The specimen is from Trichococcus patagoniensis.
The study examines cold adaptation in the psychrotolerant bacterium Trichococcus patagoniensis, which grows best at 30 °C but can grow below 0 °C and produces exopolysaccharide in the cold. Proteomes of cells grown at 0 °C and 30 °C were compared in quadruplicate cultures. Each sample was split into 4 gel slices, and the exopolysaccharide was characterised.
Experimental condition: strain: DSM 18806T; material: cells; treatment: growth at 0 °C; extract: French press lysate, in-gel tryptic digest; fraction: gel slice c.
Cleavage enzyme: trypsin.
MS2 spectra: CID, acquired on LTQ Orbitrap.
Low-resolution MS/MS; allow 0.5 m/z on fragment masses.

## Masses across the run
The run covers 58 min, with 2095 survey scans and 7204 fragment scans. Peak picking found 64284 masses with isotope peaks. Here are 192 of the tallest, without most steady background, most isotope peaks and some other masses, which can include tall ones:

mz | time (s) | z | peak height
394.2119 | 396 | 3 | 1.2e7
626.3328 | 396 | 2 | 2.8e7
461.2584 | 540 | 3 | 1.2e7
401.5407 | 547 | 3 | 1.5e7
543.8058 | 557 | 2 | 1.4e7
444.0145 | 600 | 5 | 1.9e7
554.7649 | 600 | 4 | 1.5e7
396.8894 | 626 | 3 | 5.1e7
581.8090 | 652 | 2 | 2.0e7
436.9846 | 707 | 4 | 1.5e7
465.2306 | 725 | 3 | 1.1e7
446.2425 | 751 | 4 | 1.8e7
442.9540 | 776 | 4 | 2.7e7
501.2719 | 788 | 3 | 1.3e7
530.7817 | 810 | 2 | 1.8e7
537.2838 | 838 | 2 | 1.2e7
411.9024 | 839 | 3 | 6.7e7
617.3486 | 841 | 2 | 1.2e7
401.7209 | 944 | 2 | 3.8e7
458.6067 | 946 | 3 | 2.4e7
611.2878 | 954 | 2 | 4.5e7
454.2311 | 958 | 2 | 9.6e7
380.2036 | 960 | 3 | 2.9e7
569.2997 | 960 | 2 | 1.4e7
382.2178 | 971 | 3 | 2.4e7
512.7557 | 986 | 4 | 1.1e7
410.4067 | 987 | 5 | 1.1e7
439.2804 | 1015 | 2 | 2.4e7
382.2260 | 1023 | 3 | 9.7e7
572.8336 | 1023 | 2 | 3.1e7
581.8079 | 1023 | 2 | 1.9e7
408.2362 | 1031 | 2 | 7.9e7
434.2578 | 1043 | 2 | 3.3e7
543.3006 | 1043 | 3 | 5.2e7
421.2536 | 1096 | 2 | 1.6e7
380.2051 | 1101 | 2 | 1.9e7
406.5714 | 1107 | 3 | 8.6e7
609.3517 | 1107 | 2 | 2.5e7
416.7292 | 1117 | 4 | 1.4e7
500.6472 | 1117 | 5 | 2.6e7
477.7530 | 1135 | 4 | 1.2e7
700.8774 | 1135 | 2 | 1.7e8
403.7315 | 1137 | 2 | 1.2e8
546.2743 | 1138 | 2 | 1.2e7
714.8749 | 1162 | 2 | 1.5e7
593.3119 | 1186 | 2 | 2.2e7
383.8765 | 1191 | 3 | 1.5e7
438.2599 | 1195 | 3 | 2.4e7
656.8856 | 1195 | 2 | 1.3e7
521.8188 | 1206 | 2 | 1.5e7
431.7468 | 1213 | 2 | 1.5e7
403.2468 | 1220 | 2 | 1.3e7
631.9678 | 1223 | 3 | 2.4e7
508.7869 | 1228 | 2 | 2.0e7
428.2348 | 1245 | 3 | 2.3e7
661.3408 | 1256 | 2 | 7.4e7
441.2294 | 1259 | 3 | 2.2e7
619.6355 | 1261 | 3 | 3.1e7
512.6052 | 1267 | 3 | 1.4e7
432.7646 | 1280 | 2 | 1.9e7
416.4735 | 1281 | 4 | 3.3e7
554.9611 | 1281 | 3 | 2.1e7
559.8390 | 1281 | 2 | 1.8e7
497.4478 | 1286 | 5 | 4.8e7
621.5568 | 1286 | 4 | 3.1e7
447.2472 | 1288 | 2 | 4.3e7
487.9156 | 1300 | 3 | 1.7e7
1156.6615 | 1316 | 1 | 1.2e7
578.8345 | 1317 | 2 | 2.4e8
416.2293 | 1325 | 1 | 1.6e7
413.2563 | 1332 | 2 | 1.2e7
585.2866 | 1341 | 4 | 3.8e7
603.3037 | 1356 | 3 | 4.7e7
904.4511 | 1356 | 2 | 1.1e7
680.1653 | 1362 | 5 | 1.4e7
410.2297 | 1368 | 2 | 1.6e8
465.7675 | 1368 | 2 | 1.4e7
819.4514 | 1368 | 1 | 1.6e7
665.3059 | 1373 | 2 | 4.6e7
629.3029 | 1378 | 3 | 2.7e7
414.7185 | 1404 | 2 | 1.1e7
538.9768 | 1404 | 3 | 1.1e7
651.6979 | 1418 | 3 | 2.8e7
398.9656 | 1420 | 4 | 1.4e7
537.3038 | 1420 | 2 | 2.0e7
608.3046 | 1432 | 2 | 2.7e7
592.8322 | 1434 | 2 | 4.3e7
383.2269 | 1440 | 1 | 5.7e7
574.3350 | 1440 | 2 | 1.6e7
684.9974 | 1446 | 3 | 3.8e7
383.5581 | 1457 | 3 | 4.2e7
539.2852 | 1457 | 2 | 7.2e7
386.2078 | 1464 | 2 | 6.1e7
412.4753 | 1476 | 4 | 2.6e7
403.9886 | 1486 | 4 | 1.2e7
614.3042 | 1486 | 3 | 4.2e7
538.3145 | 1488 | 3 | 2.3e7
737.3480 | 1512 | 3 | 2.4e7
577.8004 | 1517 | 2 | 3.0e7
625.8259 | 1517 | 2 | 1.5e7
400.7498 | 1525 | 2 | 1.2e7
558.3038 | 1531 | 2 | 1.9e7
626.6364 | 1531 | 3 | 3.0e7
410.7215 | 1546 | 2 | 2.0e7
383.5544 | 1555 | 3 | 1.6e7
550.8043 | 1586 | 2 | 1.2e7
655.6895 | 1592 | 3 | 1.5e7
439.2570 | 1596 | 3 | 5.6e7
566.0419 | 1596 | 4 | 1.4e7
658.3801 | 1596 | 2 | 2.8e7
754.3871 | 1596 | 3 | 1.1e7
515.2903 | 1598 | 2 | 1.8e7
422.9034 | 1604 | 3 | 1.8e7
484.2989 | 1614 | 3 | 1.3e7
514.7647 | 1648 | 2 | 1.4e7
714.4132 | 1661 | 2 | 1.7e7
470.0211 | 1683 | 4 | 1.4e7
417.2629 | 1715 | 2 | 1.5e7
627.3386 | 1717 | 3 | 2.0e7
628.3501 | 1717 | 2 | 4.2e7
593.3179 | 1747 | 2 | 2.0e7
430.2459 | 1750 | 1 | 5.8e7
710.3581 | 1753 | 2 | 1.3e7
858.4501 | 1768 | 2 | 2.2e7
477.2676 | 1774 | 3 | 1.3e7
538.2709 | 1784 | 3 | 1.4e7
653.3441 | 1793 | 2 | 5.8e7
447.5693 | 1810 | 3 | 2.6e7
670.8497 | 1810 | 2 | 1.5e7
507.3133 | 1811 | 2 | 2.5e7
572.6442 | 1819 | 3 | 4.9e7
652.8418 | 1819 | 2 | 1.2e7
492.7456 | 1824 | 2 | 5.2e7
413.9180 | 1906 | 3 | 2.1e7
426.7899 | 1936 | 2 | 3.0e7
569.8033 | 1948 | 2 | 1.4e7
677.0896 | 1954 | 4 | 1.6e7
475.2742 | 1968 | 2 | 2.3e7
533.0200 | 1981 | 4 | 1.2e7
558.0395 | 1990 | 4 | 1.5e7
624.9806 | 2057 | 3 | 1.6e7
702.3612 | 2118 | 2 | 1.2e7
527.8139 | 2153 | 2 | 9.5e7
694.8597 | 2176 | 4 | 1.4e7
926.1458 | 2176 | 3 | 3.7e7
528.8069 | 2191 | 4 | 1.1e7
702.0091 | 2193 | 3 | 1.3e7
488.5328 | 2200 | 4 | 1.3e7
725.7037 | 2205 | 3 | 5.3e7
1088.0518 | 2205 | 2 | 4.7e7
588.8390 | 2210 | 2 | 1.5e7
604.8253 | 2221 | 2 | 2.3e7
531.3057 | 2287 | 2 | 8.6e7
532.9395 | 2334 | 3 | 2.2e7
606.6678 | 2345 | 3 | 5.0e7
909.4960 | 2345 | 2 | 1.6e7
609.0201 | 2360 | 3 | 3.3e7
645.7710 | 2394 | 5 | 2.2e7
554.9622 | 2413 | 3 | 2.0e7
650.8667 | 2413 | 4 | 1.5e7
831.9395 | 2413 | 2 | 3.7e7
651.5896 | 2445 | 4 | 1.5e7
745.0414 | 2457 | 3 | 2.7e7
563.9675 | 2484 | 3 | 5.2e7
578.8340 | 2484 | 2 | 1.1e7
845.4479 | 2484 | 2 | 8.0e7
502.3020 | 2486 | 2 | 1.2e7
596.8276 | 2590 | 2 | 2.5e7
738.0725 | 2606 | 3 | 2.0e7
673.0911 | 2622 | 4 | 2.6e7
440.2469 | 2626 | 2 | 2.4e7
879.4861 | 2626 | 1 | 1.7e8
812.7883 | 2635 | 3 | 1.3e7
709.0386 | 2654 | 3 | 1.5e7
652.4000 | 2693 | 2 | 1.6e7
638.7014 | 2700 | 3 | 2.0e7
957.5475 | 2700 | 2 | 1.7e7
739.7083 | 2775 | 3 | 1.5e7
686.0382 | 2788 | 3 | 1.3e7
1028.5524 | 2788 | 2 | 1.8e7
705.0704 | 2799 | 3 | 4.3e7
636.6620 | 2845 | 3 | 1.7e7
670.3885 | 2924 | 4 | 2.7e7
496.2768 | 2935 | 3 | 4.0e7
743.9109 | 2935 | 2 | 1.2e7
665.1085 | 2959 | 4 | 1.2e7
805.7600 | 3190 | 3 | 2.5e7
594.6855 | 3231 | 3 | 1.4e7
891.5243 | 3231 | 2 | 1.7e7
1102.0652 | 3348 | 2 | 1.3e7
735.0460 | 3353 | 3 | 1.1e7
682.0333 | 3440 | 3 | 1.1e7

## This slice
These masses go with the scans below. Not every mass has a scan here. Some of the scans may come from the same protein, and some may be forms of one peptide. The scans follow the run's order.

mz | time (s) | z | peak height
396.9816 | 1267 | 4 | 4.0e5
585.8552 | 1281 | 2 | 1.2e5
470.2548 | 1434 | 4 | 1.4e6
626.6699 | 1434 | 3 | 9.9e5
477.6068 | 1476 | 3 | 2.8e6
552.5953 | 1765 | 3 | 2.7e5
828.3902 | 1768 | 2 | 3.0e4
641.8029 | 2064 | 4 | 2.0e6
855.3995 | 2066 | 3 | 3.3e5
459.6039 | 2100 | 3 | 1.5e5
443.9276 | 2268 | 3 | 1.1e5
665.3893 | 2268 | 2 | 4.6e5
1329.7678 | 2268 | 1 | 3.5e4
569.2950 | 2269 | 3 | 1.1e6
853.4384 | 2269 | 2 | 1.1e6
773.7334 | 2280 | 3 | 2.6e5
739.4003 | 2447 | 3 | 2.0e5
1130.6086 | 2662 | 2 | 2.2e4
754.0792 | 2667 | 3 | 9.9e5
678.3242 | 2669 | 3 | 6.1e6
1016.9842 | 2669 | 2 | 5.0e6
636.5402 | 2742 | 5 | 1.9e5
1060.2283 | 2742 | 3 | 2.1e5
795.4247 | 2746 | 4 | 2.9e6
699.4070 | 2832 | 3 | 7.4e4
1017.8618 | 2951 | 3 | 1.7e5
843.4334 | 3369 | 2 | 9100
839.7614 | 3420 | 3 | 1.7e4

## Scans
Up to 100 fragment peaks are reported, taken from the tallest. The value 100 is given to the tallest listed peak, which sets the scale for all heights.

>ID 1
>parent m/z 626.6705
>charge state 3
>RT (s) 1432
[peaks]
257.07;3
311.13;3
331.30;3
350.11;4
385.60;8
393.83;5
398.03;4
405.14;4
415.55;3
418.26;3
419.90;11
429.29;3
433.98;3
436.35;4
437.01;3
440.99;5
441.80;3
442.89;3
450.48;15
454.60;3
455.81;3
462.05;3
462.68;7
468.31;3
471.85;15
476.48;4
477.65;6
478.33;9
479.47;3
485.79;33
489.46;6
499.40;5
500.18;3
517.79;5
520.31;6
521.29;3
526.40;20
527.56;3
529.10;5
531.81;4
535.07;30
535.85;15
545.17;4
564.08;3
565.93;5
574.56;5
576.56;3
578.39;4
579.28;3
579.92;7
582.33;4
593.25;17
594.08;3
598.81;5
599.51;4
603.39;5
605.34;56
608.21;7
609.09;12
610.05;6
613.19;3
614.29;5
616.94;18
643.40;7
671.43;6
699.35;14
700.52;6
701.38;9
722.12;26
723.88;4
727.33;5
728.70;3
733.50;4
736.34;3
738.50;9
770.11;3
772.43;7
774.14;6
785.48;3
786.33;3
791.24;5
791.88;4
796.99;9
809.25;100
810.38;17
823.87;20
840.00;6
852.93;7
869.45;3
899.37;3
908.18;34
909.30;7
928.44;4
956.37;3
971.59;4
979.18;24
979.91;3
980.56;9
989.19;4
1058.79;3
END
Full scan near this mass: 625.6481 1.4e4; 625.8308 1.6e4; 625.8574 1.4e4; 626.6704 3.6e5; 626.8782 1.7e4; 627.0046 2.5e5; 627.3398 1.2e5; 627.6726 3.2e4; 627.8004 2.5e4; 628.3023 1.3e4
Fragment ions: 450.48 [b8++]; 478.33 [y4]; 479.47 [y4 iso1]; 485.79 [b9++]; 526.40 [b10-H2O++]; 535.07 [b10++]; 593.25 [y5]; 594.08 [y5 iso1]; 699.35 [b6]; 700.52 [b6 iso1]; 701.38 [b13++]; 722.12 [y6]; 809.25 [y7]; 810.38 [y7 iso1]; 823.87 [b15++]; 899.37 [b8]; 908.18 [y8]; 909.30 [y8 iso1]; 979.18 [y9]
Ranked matches: {"FRGKPLSIAVSEDM[+15.9949]VGR": 0.99}
Protein: V-type ATP synthase beta chain (atpB, A0A2T5IRH0)

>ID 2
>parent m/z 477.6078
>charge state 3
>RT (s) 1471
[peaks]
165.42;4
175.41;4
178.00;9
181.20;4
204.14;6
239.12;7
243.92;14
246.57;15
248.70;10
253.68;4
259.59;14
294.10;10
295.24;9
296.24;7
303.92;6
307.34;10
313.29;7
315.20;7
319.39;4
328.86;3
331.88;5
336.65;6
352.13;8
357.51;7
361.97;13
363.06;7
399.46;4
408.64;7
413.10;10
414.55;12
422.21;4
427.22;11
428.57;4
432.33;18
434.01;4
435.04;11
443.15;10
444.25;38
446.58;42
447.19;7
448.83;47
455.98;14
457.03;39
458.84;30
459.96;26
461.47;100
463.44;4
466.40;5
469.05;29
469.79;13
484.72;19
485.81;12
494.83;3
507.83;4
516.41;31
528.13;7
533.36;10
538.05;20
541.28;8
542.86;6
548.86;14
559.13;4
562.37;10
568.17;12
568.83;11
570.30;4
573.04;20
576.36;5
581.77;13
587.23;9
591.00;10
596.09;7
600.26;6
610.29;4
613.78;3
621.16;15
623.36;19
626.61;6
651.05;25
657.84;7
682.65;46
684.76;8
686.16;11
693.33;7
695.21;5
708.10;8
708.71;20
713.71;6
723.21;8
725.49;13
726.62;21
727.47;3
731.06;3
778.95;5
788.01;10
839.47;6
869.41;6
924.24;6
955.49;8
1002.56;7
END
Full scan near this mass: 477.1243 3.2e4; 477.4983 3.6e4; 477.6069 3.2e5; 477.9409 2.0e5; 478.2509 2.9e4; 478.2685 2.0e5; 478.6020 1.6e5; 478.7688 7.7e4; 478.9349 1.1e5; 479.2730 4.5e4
Fragment ions: none made
Ranked matches: none found

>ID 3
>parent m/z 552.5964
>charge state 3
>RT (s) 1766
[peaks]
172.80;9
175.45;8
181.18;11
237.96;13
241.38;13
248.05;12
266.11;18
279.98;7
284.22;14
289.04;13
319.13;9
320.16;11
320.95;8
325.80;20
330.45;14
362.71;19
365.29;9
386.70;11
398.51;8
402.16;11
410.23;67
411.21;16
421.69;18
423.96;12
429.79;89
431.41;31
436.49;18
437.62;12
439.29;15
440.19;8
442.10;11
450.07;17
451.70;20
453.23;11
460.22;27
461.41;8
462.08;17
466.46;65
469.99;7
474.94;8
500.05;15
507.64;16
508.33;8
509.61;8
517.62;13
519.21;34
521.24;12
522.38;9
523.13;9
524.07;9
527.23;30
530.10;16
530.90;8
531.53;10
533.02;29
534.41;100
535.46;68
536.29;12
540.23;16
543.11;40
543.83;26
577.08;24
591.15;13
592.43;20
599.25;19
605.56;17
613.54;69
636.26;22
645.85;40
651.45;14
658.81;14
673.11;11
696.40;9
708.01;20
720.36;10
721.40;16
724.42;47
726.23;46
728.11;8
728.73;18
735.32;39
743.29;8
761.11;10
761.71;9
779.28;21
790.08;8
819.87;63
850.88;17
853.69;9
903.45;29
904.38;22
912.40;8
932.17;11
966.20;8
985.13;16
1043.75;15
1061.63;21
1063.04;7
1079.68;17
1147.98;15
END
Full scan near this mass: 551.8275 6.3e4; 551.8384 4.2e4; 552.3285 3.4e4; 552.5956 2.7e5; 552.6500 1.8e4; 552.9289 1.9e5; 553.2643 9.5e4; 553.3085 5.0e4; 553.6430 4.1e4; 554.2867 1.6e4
Fragment ions: 402.16 [b7++]; 466.46 [b8++]; 540.23 [b9++]; 577.08 [y5]; 613.54 [b10++]; 708.01 [y12++]; 724.42 [y6]; 726.23 [b12++]; 932.17 [b8]
Ranked matches: {"IKSDMIDEFM[+15.9949]PKGE": 0.90}
Protein: V-type ATP synthase beta chain (atpB, A0A2T5IRH0)

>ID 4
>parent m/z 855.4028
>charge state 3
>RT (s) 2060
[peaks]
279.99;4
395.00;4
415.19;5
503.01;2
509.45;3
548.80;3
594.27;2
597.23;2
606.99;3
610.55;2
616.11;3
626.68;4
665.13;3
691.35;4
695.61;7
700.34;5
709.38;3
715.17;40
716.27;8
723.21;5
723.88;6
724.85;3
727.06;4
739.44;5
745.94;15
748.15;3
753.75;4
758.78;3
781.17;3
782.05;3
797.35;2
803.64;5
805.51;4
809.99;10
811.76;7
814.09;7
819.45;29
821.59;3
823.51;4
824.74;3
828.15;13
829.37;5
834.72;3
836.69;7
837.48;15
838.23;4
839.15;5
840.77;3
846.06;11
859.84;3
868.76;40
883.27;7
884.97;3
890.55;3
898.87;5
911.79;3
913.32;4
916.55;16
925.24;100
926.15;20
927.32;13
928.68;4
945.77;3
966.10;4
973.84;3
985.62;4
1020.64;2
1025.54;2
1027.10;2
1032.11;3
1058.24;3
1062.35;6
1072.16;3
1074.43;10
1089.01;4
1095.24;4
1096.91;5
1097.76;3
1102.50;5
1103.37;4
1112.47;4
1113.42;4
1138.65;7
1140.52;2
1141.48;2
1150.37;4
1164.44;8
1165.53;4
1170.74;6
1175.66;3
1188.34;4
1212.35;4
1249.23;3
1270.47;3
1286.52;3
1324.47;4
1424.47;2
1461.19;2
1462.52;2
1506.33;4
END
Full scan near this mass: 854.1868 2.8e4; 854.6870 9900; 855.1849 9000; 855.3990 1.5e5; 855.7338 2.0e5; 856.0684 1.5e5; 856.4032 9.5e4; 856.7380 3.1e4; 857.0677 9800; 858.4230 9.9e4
Fragment ions: 503.01 [y5]; 594.27 [b6]; 665.13 [b7]; 715.17 [y7]; 716.27 [y7 iso1]; 745.94 [b14++]; 819.45 [b15++]; 828.15 [y8]; 868.76 [b16++]; 916.55 [b17-H2O++]; 925.24 [b17++]; 1074.43 [y10]
Ranked matches: {"GAAKHEADMEGYETFVIPDDVGGR": 0.99}
Protein: Glucose-6-phosphate isomerase (pgi, A0A2T5IJ61)

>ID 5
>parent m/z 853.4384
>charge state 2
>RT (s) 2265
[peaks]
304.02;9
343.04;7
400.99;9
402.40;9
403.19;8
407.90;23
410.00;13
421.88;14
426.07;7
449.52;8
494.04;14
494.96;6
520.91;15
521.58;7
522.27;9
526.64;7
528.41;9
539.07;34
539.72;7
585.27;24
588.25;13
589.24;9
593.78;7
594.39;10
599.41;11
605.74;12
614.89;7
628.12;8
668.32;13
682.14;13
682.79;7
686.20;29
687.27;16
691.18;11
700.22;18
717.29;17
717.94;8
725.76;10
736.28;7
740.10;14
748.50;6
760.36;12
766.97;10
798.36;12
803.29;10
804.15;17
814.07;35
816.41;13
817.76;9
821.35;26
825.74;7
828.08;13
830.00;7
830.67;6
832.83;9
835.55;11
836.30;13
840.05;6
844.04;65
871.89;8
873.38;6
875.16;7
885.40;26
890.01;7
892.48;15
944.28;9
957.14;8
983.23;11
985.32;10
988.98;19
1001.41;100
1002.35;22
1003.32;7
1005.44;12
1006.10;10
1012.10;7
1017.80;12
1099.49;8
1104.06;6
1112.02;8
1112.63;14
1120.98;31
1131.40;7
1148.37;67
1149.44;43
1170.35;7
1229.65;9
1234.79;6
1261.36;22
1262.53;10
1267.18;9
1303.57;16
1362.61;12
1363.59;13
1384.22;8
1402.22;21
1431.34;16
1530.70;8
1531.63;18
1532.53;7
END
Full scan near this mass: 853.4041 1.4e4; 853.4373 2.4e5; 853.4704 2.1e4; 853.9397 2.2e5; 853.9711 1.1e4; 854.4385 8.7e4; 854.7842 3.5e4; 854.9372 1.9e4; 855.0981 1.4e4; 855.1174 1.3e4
Fragment ions: 304.02 [y2]; 407.90 [y7++]; 585.27 [y5]; 691.18 [b6-NH3]; 700.22 [y6]; 760.36 [y13++]; 803.29 [b7-H2O]; 821.35 [b7]; 844.04 [prec-H2O++]; 885.40 [y8]; 892.48 [b8]; 1112.63 [y10]; 1531.63 [b14]; 1532.53 [b14 iso1]
Ranked matches: {"SVM[+15.9949]FINLANDPAIER": 0.99}
Protein: V-type ATP synthase beta chain (atpB, A0A2T5IRH0)

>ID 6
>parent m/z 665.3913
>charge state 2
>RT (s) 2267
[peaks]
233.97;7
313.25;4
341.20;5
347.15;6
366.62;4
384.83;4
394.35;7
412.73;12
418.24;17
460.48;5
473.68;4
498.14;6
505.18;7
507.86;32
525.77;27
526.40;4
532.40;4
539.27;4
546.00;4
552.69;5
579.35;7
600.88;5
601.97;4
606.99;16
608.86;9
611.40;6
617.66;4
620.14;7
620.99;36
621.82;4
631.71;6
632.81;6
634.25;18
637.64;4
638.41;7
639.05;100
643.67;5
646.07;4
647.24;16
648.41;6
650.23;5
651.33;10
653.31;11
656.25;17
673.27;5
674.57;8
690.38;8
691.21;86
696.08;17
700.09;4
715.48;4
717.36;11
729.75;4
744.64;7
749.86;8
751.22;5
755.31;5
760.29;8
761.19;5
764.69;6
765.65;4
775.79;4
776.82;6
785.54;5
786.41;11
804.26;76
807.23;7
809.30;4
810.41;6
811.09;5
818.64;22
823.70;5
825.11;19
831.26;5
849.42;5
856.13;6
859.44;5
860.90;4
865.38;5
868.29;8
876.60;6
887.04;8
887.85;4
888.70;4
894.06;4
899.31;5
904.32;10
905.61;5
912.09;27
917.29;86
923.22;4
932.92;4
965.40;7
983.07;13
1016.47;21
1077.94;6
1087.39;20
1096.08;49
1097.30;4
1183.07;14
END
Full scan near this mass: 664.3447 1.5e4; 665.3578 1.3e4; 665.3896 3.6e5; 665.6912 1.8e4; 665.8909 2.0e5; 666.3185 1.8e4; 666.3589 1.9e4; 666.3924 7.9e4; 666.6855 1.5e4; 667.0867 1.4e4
Fragment ions: 233.97 [y2]; 347.15 [y3]; 418.24 [y4]; 498.14 [a5]; 505.18 [y5]; 634.25 [y6]; 639.05 [b6]; 656.25 [prec-H2O++]; 691.21 [y7]; 696.08 [b7]; 804.26 [y8]; 807.23 [b8-H2O]; 825.11 [b8]; 899.31 [y9-H2O]; 912.09 [b9]; 917.29 [y9]; 965.40 [b10-H2O]; 983.07 [b10]; 1016.47 [y10]; 1087.39 [y11]
Ranked matches: {"ELAVILGESALSK": 0.99}
Protein: V-type ATP synthase beta chain (atpB, A0A2T5IRH0)

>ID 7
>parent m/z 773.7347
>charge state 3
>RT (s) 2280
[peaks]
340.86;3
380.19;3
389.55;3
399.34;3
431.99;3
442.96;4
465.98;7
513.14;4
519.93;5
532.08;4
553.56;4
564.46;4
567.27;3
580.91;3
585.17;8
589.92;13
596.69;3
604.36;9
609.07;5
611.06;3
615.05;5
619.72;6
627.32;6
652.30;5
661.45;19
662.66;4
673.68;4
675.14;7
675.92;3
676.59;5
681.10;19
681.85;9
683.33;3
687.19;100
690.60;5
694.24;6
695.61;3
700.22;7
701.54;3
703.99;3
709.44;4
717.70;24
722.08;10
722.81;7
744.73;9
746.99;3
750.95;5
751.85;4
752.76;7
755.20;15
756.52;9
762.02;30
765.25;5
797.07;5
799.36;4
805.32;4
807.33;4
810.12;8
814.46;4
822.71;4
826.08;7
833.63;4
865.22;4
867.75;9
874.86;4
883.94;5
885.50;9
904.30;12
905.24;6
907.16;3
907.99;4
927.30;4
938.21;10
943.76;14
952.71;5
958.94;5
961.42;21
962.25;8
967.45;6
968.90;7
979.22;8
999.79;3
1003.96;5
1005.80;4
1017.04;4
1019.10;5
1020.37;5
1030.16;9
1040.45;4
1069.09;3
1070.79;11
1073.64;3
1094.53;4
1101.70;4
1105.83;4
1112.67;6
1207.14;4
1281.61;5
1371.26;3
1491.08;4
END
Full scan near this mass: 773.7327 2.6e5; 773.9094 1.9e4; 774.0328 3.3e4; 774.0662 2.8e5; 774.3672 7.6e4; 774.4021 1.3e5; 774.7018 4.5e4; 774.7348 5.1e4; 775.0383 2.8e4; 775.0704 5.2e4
Relative to scan 5, this peptide measures about 613.32 Da heavier. Recurring here: that scan's y6, y8 and y10.
Fragment ions: 604.36 [b11++ or y11-H2O++]; 661.45 [b12++]; 687.19 [y12++]; 700.22 [y6]; 717.70 [b13++]; 810.12 [y14++]; 814.46 [y7]; 867.75 [b16++]; 885.50 [y8]; 1112.67 [y10]
Ranked matches: {"TGAIDRSVM[+15.9949]FINLANDPAIER": 0.90}
Protein: V-type ATP synthase beta chain (atpB, A0A2T5IRH0)

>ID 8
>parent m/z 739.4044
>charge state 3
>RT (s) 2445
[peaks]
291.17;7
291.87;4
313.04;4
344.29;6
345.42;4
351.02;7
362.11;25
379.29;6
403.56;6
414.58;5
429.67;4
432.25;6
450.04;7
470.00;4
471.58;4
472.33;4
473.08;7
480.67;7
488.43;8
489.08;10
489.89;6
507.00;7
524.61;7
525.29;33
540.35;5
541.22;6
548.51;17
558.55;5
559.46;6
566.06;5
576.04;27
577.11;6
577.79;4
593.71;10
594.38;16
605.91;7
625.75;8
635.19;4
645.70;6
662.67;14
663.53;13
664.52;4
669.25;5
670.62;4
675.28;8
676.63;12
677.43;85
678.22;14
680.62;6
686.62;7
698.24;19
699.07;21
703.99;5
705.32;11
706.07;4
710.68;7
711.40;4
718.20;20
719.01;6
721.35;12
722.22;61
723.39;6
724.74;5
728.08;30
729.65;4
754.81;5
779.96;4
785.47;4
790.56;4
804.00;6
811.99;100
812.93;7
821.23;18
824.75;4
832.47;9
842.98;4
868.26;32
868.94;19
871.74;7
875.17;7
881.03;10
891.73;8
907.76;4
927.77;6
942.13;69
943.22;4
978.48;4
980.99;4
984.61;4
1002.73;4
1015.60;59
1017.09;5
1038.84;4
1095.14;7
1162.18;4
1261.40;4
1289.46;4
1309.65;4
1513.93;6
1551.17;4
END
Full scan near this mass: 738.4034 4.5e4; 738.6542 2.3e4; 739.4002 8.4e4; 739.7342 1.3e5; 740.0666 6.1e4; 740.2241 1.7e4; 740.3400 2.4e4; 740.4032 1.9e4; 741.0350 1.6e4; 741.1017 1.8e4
Against scan 5, the neutral mass is about 510.33 Da heavier. The peaks in common include that scan's b7. Moved by the same mass, divided by the ion's charge: that scan's y7++ to 662.67 (y12++ here), y13++ to 1015.60 (y18++ here).
Fragment ions: 548.51 [y10++]; 594.38 [b5]; 605.91 [y11++]; 662.67 [y12++]; 677.43 [y18+++]; 698.24 [y13++]; 811.99 [y15++]; 821.23 [b7]; 868.26 [y16++]; 942.13 [y17++]; 1015.60 [y18++]
Ranked matches: {"SVM[+15.9949]FINLANDPAIERIATPK": 0.99}
Protein: V-type ATP synthase beta chain (atpB, A0A2T5IRH0)

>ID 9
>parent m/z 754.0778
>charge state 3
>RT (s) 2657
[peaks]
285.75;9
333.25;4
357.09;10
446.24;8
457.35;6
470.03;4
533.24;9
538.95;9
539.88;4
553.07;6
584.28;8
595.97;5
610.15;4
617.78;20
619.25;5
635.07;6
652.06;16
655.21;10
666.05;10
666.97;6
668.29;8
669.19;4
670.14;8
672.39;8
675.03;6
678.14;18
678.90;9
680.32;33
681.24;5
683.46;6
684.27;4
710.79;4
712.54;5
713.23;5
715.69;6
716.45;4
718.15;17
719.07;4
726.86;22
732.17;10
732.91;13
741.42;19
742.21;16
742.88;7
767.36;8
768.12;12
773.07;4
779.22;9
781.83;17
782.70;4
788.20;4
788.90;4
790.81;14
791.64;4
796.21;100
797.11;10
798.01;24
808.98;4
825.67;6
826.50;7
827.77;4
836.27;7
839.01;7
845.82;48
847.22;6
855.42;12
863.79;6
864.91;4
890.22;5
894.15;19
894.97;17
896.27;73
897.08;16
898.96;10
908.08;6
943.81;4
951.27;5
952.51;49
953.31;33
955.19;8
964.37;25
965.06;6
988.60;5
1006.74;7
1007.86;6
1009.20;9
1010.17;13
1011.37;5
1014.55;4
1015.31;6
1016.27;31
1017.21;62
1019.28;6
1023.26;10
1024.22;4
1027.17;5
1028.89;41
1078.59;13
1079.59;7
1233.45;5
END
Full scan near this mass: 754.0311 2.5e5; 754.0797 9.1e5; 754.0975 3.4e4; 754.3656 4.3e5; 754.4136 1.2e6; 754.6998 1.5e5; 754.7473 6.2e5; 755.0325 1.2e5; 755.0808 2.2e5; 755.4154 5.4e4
Fragment ions: 333.25 [y3]; 446.24 [y4]; 584.28 [b5]; 655.21 [y12++ or b12++]; 741.42 [b14++]; 779.22 [y7]; 790.81 [y15++]; 798.01 [b15++]; 826.50 [b16++]; 839.01 [y16++]; 898.96 [b17-H2O++]; 908.08 [b17++]; 952.51 [b9]; 964.37 [b18++]; 1016.27 [y19++]; 1028.89 [b19++]
Ranked matches: {"KTIQIPLSAEDLDGLGYLEGK": 0.99}
Protein: Glucose-6-phosphate isomerase (pgi, A0A2T5IJ61)

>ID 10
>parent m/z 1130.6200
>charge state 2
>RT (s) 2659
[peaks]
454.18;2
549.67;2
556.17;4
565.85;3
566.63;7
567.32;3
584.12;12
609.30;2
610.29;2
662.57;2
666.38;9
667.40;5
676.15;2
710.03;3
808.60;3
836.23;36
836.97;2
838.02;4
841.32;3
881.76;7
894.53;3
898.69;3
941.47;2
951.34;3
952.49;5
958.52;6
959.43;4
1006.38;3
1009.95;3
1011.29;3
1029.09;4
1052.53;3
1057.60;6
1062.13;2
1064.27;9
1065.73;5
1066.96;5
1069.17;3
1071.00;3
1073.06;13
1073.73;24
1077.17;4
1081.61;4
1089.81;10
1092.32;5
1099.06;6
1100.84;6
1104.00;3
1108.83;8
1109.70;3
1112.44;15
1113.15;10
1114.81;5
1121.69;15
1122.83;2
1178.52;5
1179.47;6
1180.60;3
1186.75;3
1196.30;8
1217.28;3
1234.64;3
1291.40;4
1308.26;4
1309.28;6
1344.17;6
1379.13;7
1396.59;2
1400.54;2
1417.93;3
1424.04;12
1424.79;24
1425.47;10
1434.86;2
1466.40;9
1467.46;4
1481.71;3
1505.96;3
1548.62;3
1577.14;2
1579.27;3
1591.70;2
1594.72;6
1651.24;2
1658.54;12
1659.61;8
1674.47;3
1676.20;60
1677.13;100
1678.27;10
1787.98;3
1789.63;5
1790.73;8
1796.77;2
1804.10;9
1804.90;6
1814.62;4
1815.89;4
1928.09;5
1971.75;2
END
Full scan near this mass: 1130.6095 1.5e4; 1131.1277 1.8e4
Fragment ions: 454.18 [b4-NH3]; 556.17 [a5]; 584.12 [b5]; 609.30 [y5]; 666.38 [y6]; 667.40 [y6 iso1]; 836.23 [y8]; 951.34 [y9]; 952.49 [b9]; 1064.27 [y10]; 1081.61 [b10]; 1121.69 [prec-H2O++]; 1178.52 [b11-H2O]; 1196.30 [b11]; 1396.59 [a13]; 1424.79 [b13]; 1466.40 [y14]; 1467.46 [y14 iso1]; 1481.71 [b14]; 1594.72 [b15]; 1658.54 [y16-H2O]; 1789.63 [y17]; 1796.77 [b17-H2O]; 1814.62 [b17]
Ranked matches: {"KTIQIPLSAEDLDGLGYLEGK": 0.99}
Protein: Glucose-6-phosphate isomerase (pgi, A0A2T5IJ61)

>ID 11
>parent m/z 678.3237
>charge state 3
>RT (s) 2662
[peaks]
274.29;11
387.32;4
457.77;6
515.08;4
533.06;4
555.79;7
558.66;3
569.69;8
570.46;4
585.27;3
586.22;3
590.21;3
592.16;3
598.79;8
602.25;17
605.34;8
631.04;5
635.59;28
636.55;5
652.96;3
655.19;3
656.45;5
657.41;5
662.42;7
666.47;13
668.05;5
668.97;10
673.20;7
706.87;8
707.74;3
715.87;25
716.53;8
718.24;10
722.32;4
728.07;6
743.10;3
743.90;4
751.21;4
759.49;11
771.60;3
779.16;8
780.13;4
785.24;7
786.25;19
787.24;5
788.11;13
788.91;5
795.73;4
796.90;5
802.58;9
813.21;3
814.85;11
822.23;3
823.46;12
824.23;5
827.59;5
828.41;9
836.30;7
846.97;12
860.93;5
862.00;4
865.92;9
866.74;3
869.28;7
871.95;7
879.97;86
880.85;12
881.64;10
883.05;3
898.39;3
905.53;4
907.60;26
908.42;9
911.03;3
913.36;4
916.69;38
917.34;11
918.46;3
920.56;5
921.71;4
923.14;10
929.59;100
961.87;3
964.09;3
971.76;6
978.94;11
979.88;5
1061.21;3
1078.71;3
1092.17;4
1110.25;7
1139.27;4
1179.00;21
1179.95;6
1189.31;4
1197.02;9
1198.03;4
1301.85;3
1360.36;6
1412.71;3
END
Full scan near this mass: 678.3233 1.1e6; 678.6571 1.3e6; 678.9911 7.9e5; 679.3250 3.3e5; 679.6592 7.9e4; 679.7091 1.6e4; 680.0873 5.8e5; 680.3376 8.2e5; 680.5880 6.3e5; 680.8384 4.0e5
Fragment ions: 515.08 [y4]; 592.16 [y10++]; 598.79 [b10++]; 602.25 [y5]; 673.20 [y6]; 715.87 [b12++]; 759.49 [b13++]; 788.11 [y13++]; 814.85 [b14-H2O++]; 823.46 [b14++]; 836.30 [y7]; 879.97 [b15++]; 907.60 [y15-H2O++]; 916.69 [y15++]; 923.14 [y8]; 929.59 [b16++]; 978.94 [b8]; 979.88 [b8 iso1]; 1110.25 [b9]; 1197.02 [b10]; 1198.03 [b10 iso1]; 1360.36 [b11]
Ranked matches: {"TVAWYDNEMSYASQLVR": 0.99}
Protein: Glyceraldehyde-3-phosphate dehydrogenase (C8U37_105161, A0A2T5IN64)

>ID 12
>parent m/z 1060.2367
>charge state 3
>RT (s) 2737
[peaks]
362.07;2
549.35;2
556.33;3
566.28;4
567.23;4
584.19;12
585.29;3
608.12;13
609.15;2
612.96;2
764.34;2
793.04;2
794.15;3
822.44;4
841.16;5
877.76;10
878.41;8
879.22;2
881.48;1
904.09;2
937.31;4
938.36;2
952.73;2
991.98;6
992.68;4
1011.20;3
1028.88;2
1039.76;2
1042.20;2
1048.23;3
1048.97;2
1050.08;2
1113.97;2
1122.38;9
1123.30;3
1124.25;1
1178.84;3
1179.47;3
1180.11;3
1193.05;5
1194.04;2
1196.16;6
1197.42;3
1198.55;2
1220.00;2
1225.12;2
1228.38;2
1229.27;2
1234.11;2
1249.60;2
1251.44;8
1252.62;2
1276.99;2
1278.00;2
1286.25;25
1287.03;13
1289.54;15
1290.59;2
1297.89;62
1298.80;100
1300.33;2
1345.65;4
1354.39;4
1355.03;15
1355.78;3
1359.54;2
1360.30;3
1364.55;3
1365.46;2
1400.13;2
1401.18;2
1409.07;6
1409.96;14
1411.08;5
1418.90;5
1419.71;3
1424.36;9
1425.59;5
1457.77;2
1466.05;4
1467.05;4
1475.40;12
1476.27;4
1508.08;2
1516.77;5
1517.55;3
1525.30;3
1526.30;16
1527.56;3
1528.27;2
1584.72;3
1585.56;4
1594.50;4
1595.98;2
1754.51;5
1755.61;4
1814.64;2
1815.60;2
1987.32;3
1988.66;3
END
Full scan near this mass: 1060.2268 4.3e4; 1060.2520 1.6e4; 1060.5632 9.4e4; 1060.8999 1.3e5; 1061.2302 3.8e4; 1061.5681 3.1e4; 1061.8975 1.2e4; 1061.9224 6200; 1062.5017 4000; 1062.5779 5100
Relative to scan 10, the neutral mass is about 918.46 Da heavier. The peaks in common include that scan's b5. Moved by the same mass: that scan's y5 to 1527.56 (y13 here), y6 to 1584.72 (y14 here).
Fragment ions: 567.23 [b5-NH3]; 584.19 [b5]; 585.29 [b5 iso1]; 608.12 [y5]; 609.15 [y5 iso1]; 764.34 [y13++]; 877.76 [y16++]; 937.31 [y8]; 938.36 [y8 iso1]; 991.98 [y18++]; 1028.88 [b19++]; 1122.38 [y10]; 1123.30 [y10 iso1]; 1178.84 [b22++]; 1193.05 [y22++]; 1228.38 [b23++]; 1251.44 [y11]; 1252.62 [y11 iso1]; 1276.99 [b24-H2O++]; 1286.25 [b24++]; 1289.54 [y24-NH3++ or y24-H2O++]; 1297.89 [y24++]; 1355.03 [y25++]; 1359.54 [b25++]; 1364.55 [y12]; 1365.46 [y12 iso1]; 1409.07 [b26++]; 1409.96 [y26-NH3++ or y26-H2O++]; 1475.40 [y27++]; 1527.56 [y13]; 1584.72 [y14]; 1585.56 [y14 iso1]
Ranked matches: {"KTIQIPLSAEDLDGLGYLEGKDVDFVNTK": 0.99}
Protein: Glucose-6-phosphate isomerase (pgi, A0A2T5IJ61)

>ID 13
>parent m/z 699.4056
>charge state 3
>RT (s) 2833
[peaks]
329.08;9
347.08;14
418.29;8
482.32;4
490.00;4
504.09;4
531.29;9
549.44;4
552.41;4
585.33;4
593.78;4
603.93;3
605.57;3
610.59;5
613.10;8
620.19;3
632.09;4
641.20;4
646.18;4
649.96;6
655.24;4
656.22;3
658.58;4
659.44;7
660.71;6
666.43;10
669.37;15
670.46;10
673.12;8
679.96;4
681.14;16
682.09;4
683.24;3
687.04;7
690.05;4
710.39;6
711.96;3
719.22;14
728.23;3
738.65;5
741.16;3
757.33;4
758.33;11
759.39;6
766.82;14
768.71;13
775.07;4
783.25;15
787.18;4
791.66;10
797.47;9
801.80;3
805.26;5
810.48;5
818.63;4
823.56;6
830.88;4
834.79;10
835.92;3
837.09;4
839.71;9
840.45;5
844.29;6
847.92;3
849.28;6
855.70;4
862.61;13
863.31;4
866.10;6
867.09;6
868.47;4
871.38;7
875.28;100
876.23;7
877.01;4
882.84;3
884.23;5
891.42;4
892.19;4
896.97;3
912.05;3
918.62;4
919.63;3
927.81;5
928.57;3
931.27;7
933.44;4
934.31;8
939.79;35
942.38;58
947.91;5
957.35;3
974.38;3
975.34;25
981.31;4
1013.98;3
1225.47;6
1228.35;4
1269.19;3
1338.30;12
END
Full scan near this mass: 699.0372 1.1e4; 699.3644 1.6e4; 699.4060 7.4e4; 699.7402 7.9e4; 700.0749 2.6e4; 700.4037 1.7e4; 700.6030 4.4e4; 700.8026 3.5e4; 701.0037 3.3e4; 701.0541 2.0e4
Fragment ions: 329.08 [y3-H2O]; 347.08 [y3]; 418.29 [y4]; 531.29 [y5]; 613.10 [b11++]; 666.43 [y18+++]; 669.37 [b6]; 719.22 [b13++]; 758.33 [y7]; 759.39 [y7 iso1]; 783.25 [b14++]; 839.71 [b15++]; 868.47 [b8]; 871.38 [y8]; 875.28 [b16++]; 939.79 [b17++]; 942.38 [y17++]; 975.34 [b18++]
Ranked matches: {"VITINKAQLDELVQLAEAK": 0.99}
Protein: Putative dehydrogenase (C8U37_12010, A0A2T5ID73)

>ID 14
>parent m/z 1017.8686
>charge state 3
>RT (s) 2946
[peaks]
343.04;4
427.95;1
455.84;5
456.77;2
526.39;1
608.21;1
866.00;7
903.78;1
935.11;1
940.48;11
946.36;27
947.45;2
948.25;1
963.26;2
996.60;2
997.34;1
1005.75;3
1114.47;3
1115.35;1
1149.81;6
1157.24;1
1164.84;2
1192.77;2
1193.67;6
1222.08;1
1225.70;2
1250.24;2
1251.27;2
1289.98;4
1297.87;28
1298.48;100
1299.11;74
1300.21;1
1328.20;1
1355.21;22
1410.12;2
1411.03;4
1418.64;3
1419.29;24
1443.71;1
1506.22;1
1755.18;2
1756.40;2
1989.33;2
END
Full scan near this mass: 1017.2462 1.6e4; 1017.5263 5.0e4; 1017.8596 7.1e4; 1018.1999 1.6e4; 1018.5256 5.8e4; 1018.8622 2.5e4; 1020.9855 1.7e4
Fragment ions: 343.04 [b3]; 866.00 [y24+++]; 940.48 [y26-H2O+++]; 946.36 [y26+++]; 1114.47 [y20++]; 1149.81 [y21++]; 1193.67 [y22++]; 1298.48 [y24++]; 1355.21 [y25++]; 1419.29 [y26++]
Ranked matches: {"TIQIPLSAEDLDGLGYLEGKDVDFVN[+0.9840]TK": 0.30, "TIQIPLSAEDLDGLGYLEGKDVDFVNTK selected as M+1": 0.30}
Protein: Glucose-6-phosphate isomerase (pgi, A0A2T5IJ61), if the peptide is right

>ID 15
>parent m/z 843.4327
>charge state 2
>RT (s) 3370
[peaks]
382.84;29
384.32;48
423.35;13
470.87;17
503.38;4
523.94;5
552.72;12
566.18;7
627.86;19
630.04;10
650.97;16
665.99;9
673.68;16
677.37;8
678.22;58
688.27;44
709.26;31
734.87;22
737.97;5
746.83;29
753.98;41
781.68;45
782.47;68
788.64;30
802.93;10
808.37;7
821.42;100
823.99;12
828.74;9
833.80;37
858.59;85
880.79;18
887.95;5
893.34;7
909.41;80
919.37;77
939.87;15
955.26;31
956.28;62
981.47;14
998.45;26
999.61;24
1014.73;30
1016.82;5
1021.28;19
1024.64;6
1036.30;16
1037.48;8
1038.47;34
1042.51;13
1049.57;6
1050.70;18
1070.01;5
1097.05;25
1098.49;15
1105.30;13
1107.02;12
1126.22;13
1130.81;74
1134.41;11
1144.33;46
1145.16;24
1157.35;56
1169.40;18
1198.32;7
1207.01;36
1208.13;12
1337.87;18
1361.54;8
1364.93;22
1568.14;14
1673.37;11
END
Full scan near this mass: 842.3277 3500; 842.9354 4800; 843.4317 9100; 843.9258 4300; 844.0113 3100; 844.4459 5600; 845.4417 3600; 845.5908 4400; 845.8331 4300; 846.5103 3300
Fragment ions: none made
Ranked matches: unassigned

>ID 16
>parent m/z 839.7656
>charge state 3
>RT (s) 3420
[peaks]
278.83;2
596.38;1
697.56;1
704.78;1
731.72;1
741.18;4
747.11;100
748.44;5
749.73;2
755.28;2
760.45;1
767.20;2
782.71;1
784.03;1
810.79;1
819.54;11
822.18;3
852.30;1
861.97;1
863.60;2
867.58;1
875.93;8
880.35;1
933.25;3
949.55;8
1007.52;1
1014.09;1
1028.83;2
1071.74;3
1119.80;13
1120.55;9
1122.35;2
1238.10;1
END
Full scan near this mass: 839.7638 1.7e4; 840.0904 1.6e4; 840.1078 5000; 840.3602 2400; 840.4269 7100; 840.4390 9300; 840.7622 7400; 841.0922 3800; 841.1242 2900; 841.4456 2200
Fragment ions: 741.18 [y20-H2O+++]; 747.11 [y20+++]; 755.28 [y14++]; 819.54 [y15++]; 875.93 [y16++]; 1071.74 [y19++]; 1119.80 [y20++]
Ranked matches: {"DYPDEFIQTGISAIDHLNTLVR": 0.90}
Protein: V-type ATP synthase beta chain (atpB, A0A2T5IRH0)

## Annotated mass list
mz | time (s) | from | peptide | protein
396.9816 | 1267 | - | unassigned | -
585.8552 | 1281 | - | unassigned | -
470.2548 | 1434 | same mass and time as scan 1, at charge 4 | FRGKPLSIAVSEDM[+15.9949]VGR | atpB
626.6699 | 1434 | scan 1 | FRGKPLSIAVSEDM[+15.9949]VGR | atpB
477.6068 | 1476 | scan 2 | unassigned | -
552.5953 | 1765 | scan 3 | IKSDMIDEFM[+15.9949]PKGE | atpB
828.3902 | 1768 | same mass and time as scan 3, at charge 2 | IKSDMIDEFM[+15.9949]PKGE | atpB
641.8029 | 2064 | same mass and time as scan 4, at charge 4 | GAAKHEADMEGYETFVIPDDVGGR | pgi
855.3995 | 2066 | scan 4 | GAAKHEADMEGYETFVIPDDVGGR | pgi
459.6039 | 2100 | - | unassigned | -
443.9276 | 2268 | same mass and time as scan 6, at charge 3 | ELAVILGESALSK | atpB
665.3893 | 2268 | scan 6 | ELAVILGESALSK | atpB
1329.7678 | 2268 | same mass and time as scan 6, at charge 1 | ELAVILGESALSK | atpB
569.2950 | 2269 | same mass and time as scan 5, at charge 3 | SVM[+15.9949]FINLANDPAIER | atpB
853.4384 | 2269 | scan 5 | SVM[+15.9949]FINLANDPAIER | atpB
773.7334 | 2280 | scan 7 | TGAIDRSVM[+15.9949]FINLANDPAIER | atpB
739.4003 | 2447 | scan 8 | SVM[+15.9949]FINLANDPAIERIATPK | atpB
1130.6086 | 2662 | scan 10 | KTIQIPLSAEDLDGLGYLEGK | pgi
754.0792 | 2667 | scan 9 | KTIQIPLSAEDLDGLGYLEGK | pgi
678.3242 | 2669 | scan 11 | TVAWYDNEMSYASQLVR | Glyceraldehyde-3-phosphate dehydrogenase (A0A2T5IN64)
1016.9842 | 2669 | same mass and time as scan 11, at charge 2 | TVAWYDNEMSYASQLVR | Glyceraldehyde-3-phosphate dehydrogenase (A0A2T5IN64)
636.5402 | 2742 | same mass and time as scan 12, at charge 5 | KTIQIPLSAEDLDGLGYLEGKDVDFVNTK | pgi
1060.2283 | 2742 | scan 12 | KTIQIPLSAEDLDGLGYLEGKDVDFVNTK | pgi
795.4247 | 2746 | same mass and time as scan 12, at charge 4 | KTIQIPLSAEDLDGLGYLEGKDVDFVNTK | pgi
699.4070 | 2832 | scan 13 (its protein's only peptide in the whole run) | VITINKAQLDELVQLAEAK | Putative dehydrogenase (A0A2T5ID73) (rests on one peptide)
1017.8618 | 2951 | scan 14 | TIQIPLSAEDLDGLGYLEGKDVDFVN[+0.9840]TK (only a guess) | pgi, if the peptide is right
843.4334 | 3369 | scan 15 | unassigned | -
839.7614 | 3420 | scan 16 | DYPDEFIQTGISAIDHLNTLVR | atpB

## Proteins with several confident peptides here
- Scans 1, 3, 5, 6, 7, 8 and 16: 7 peptides of V-type ATP synthase beta chain (atpB, A0A2T5IRH0). These scans cover residues 72-88, 122-143, 201-226, 384-396 and 445-458 of its 458 residues.
- Scans 4, 9, 10 and 12: 3 peptides of Glucose-6-phosphate isomerase (pgi, A0A2T5IJ61). These scans cover residues 184-207 and 336-364 of its 448 residues. Scan 14 may belong here too.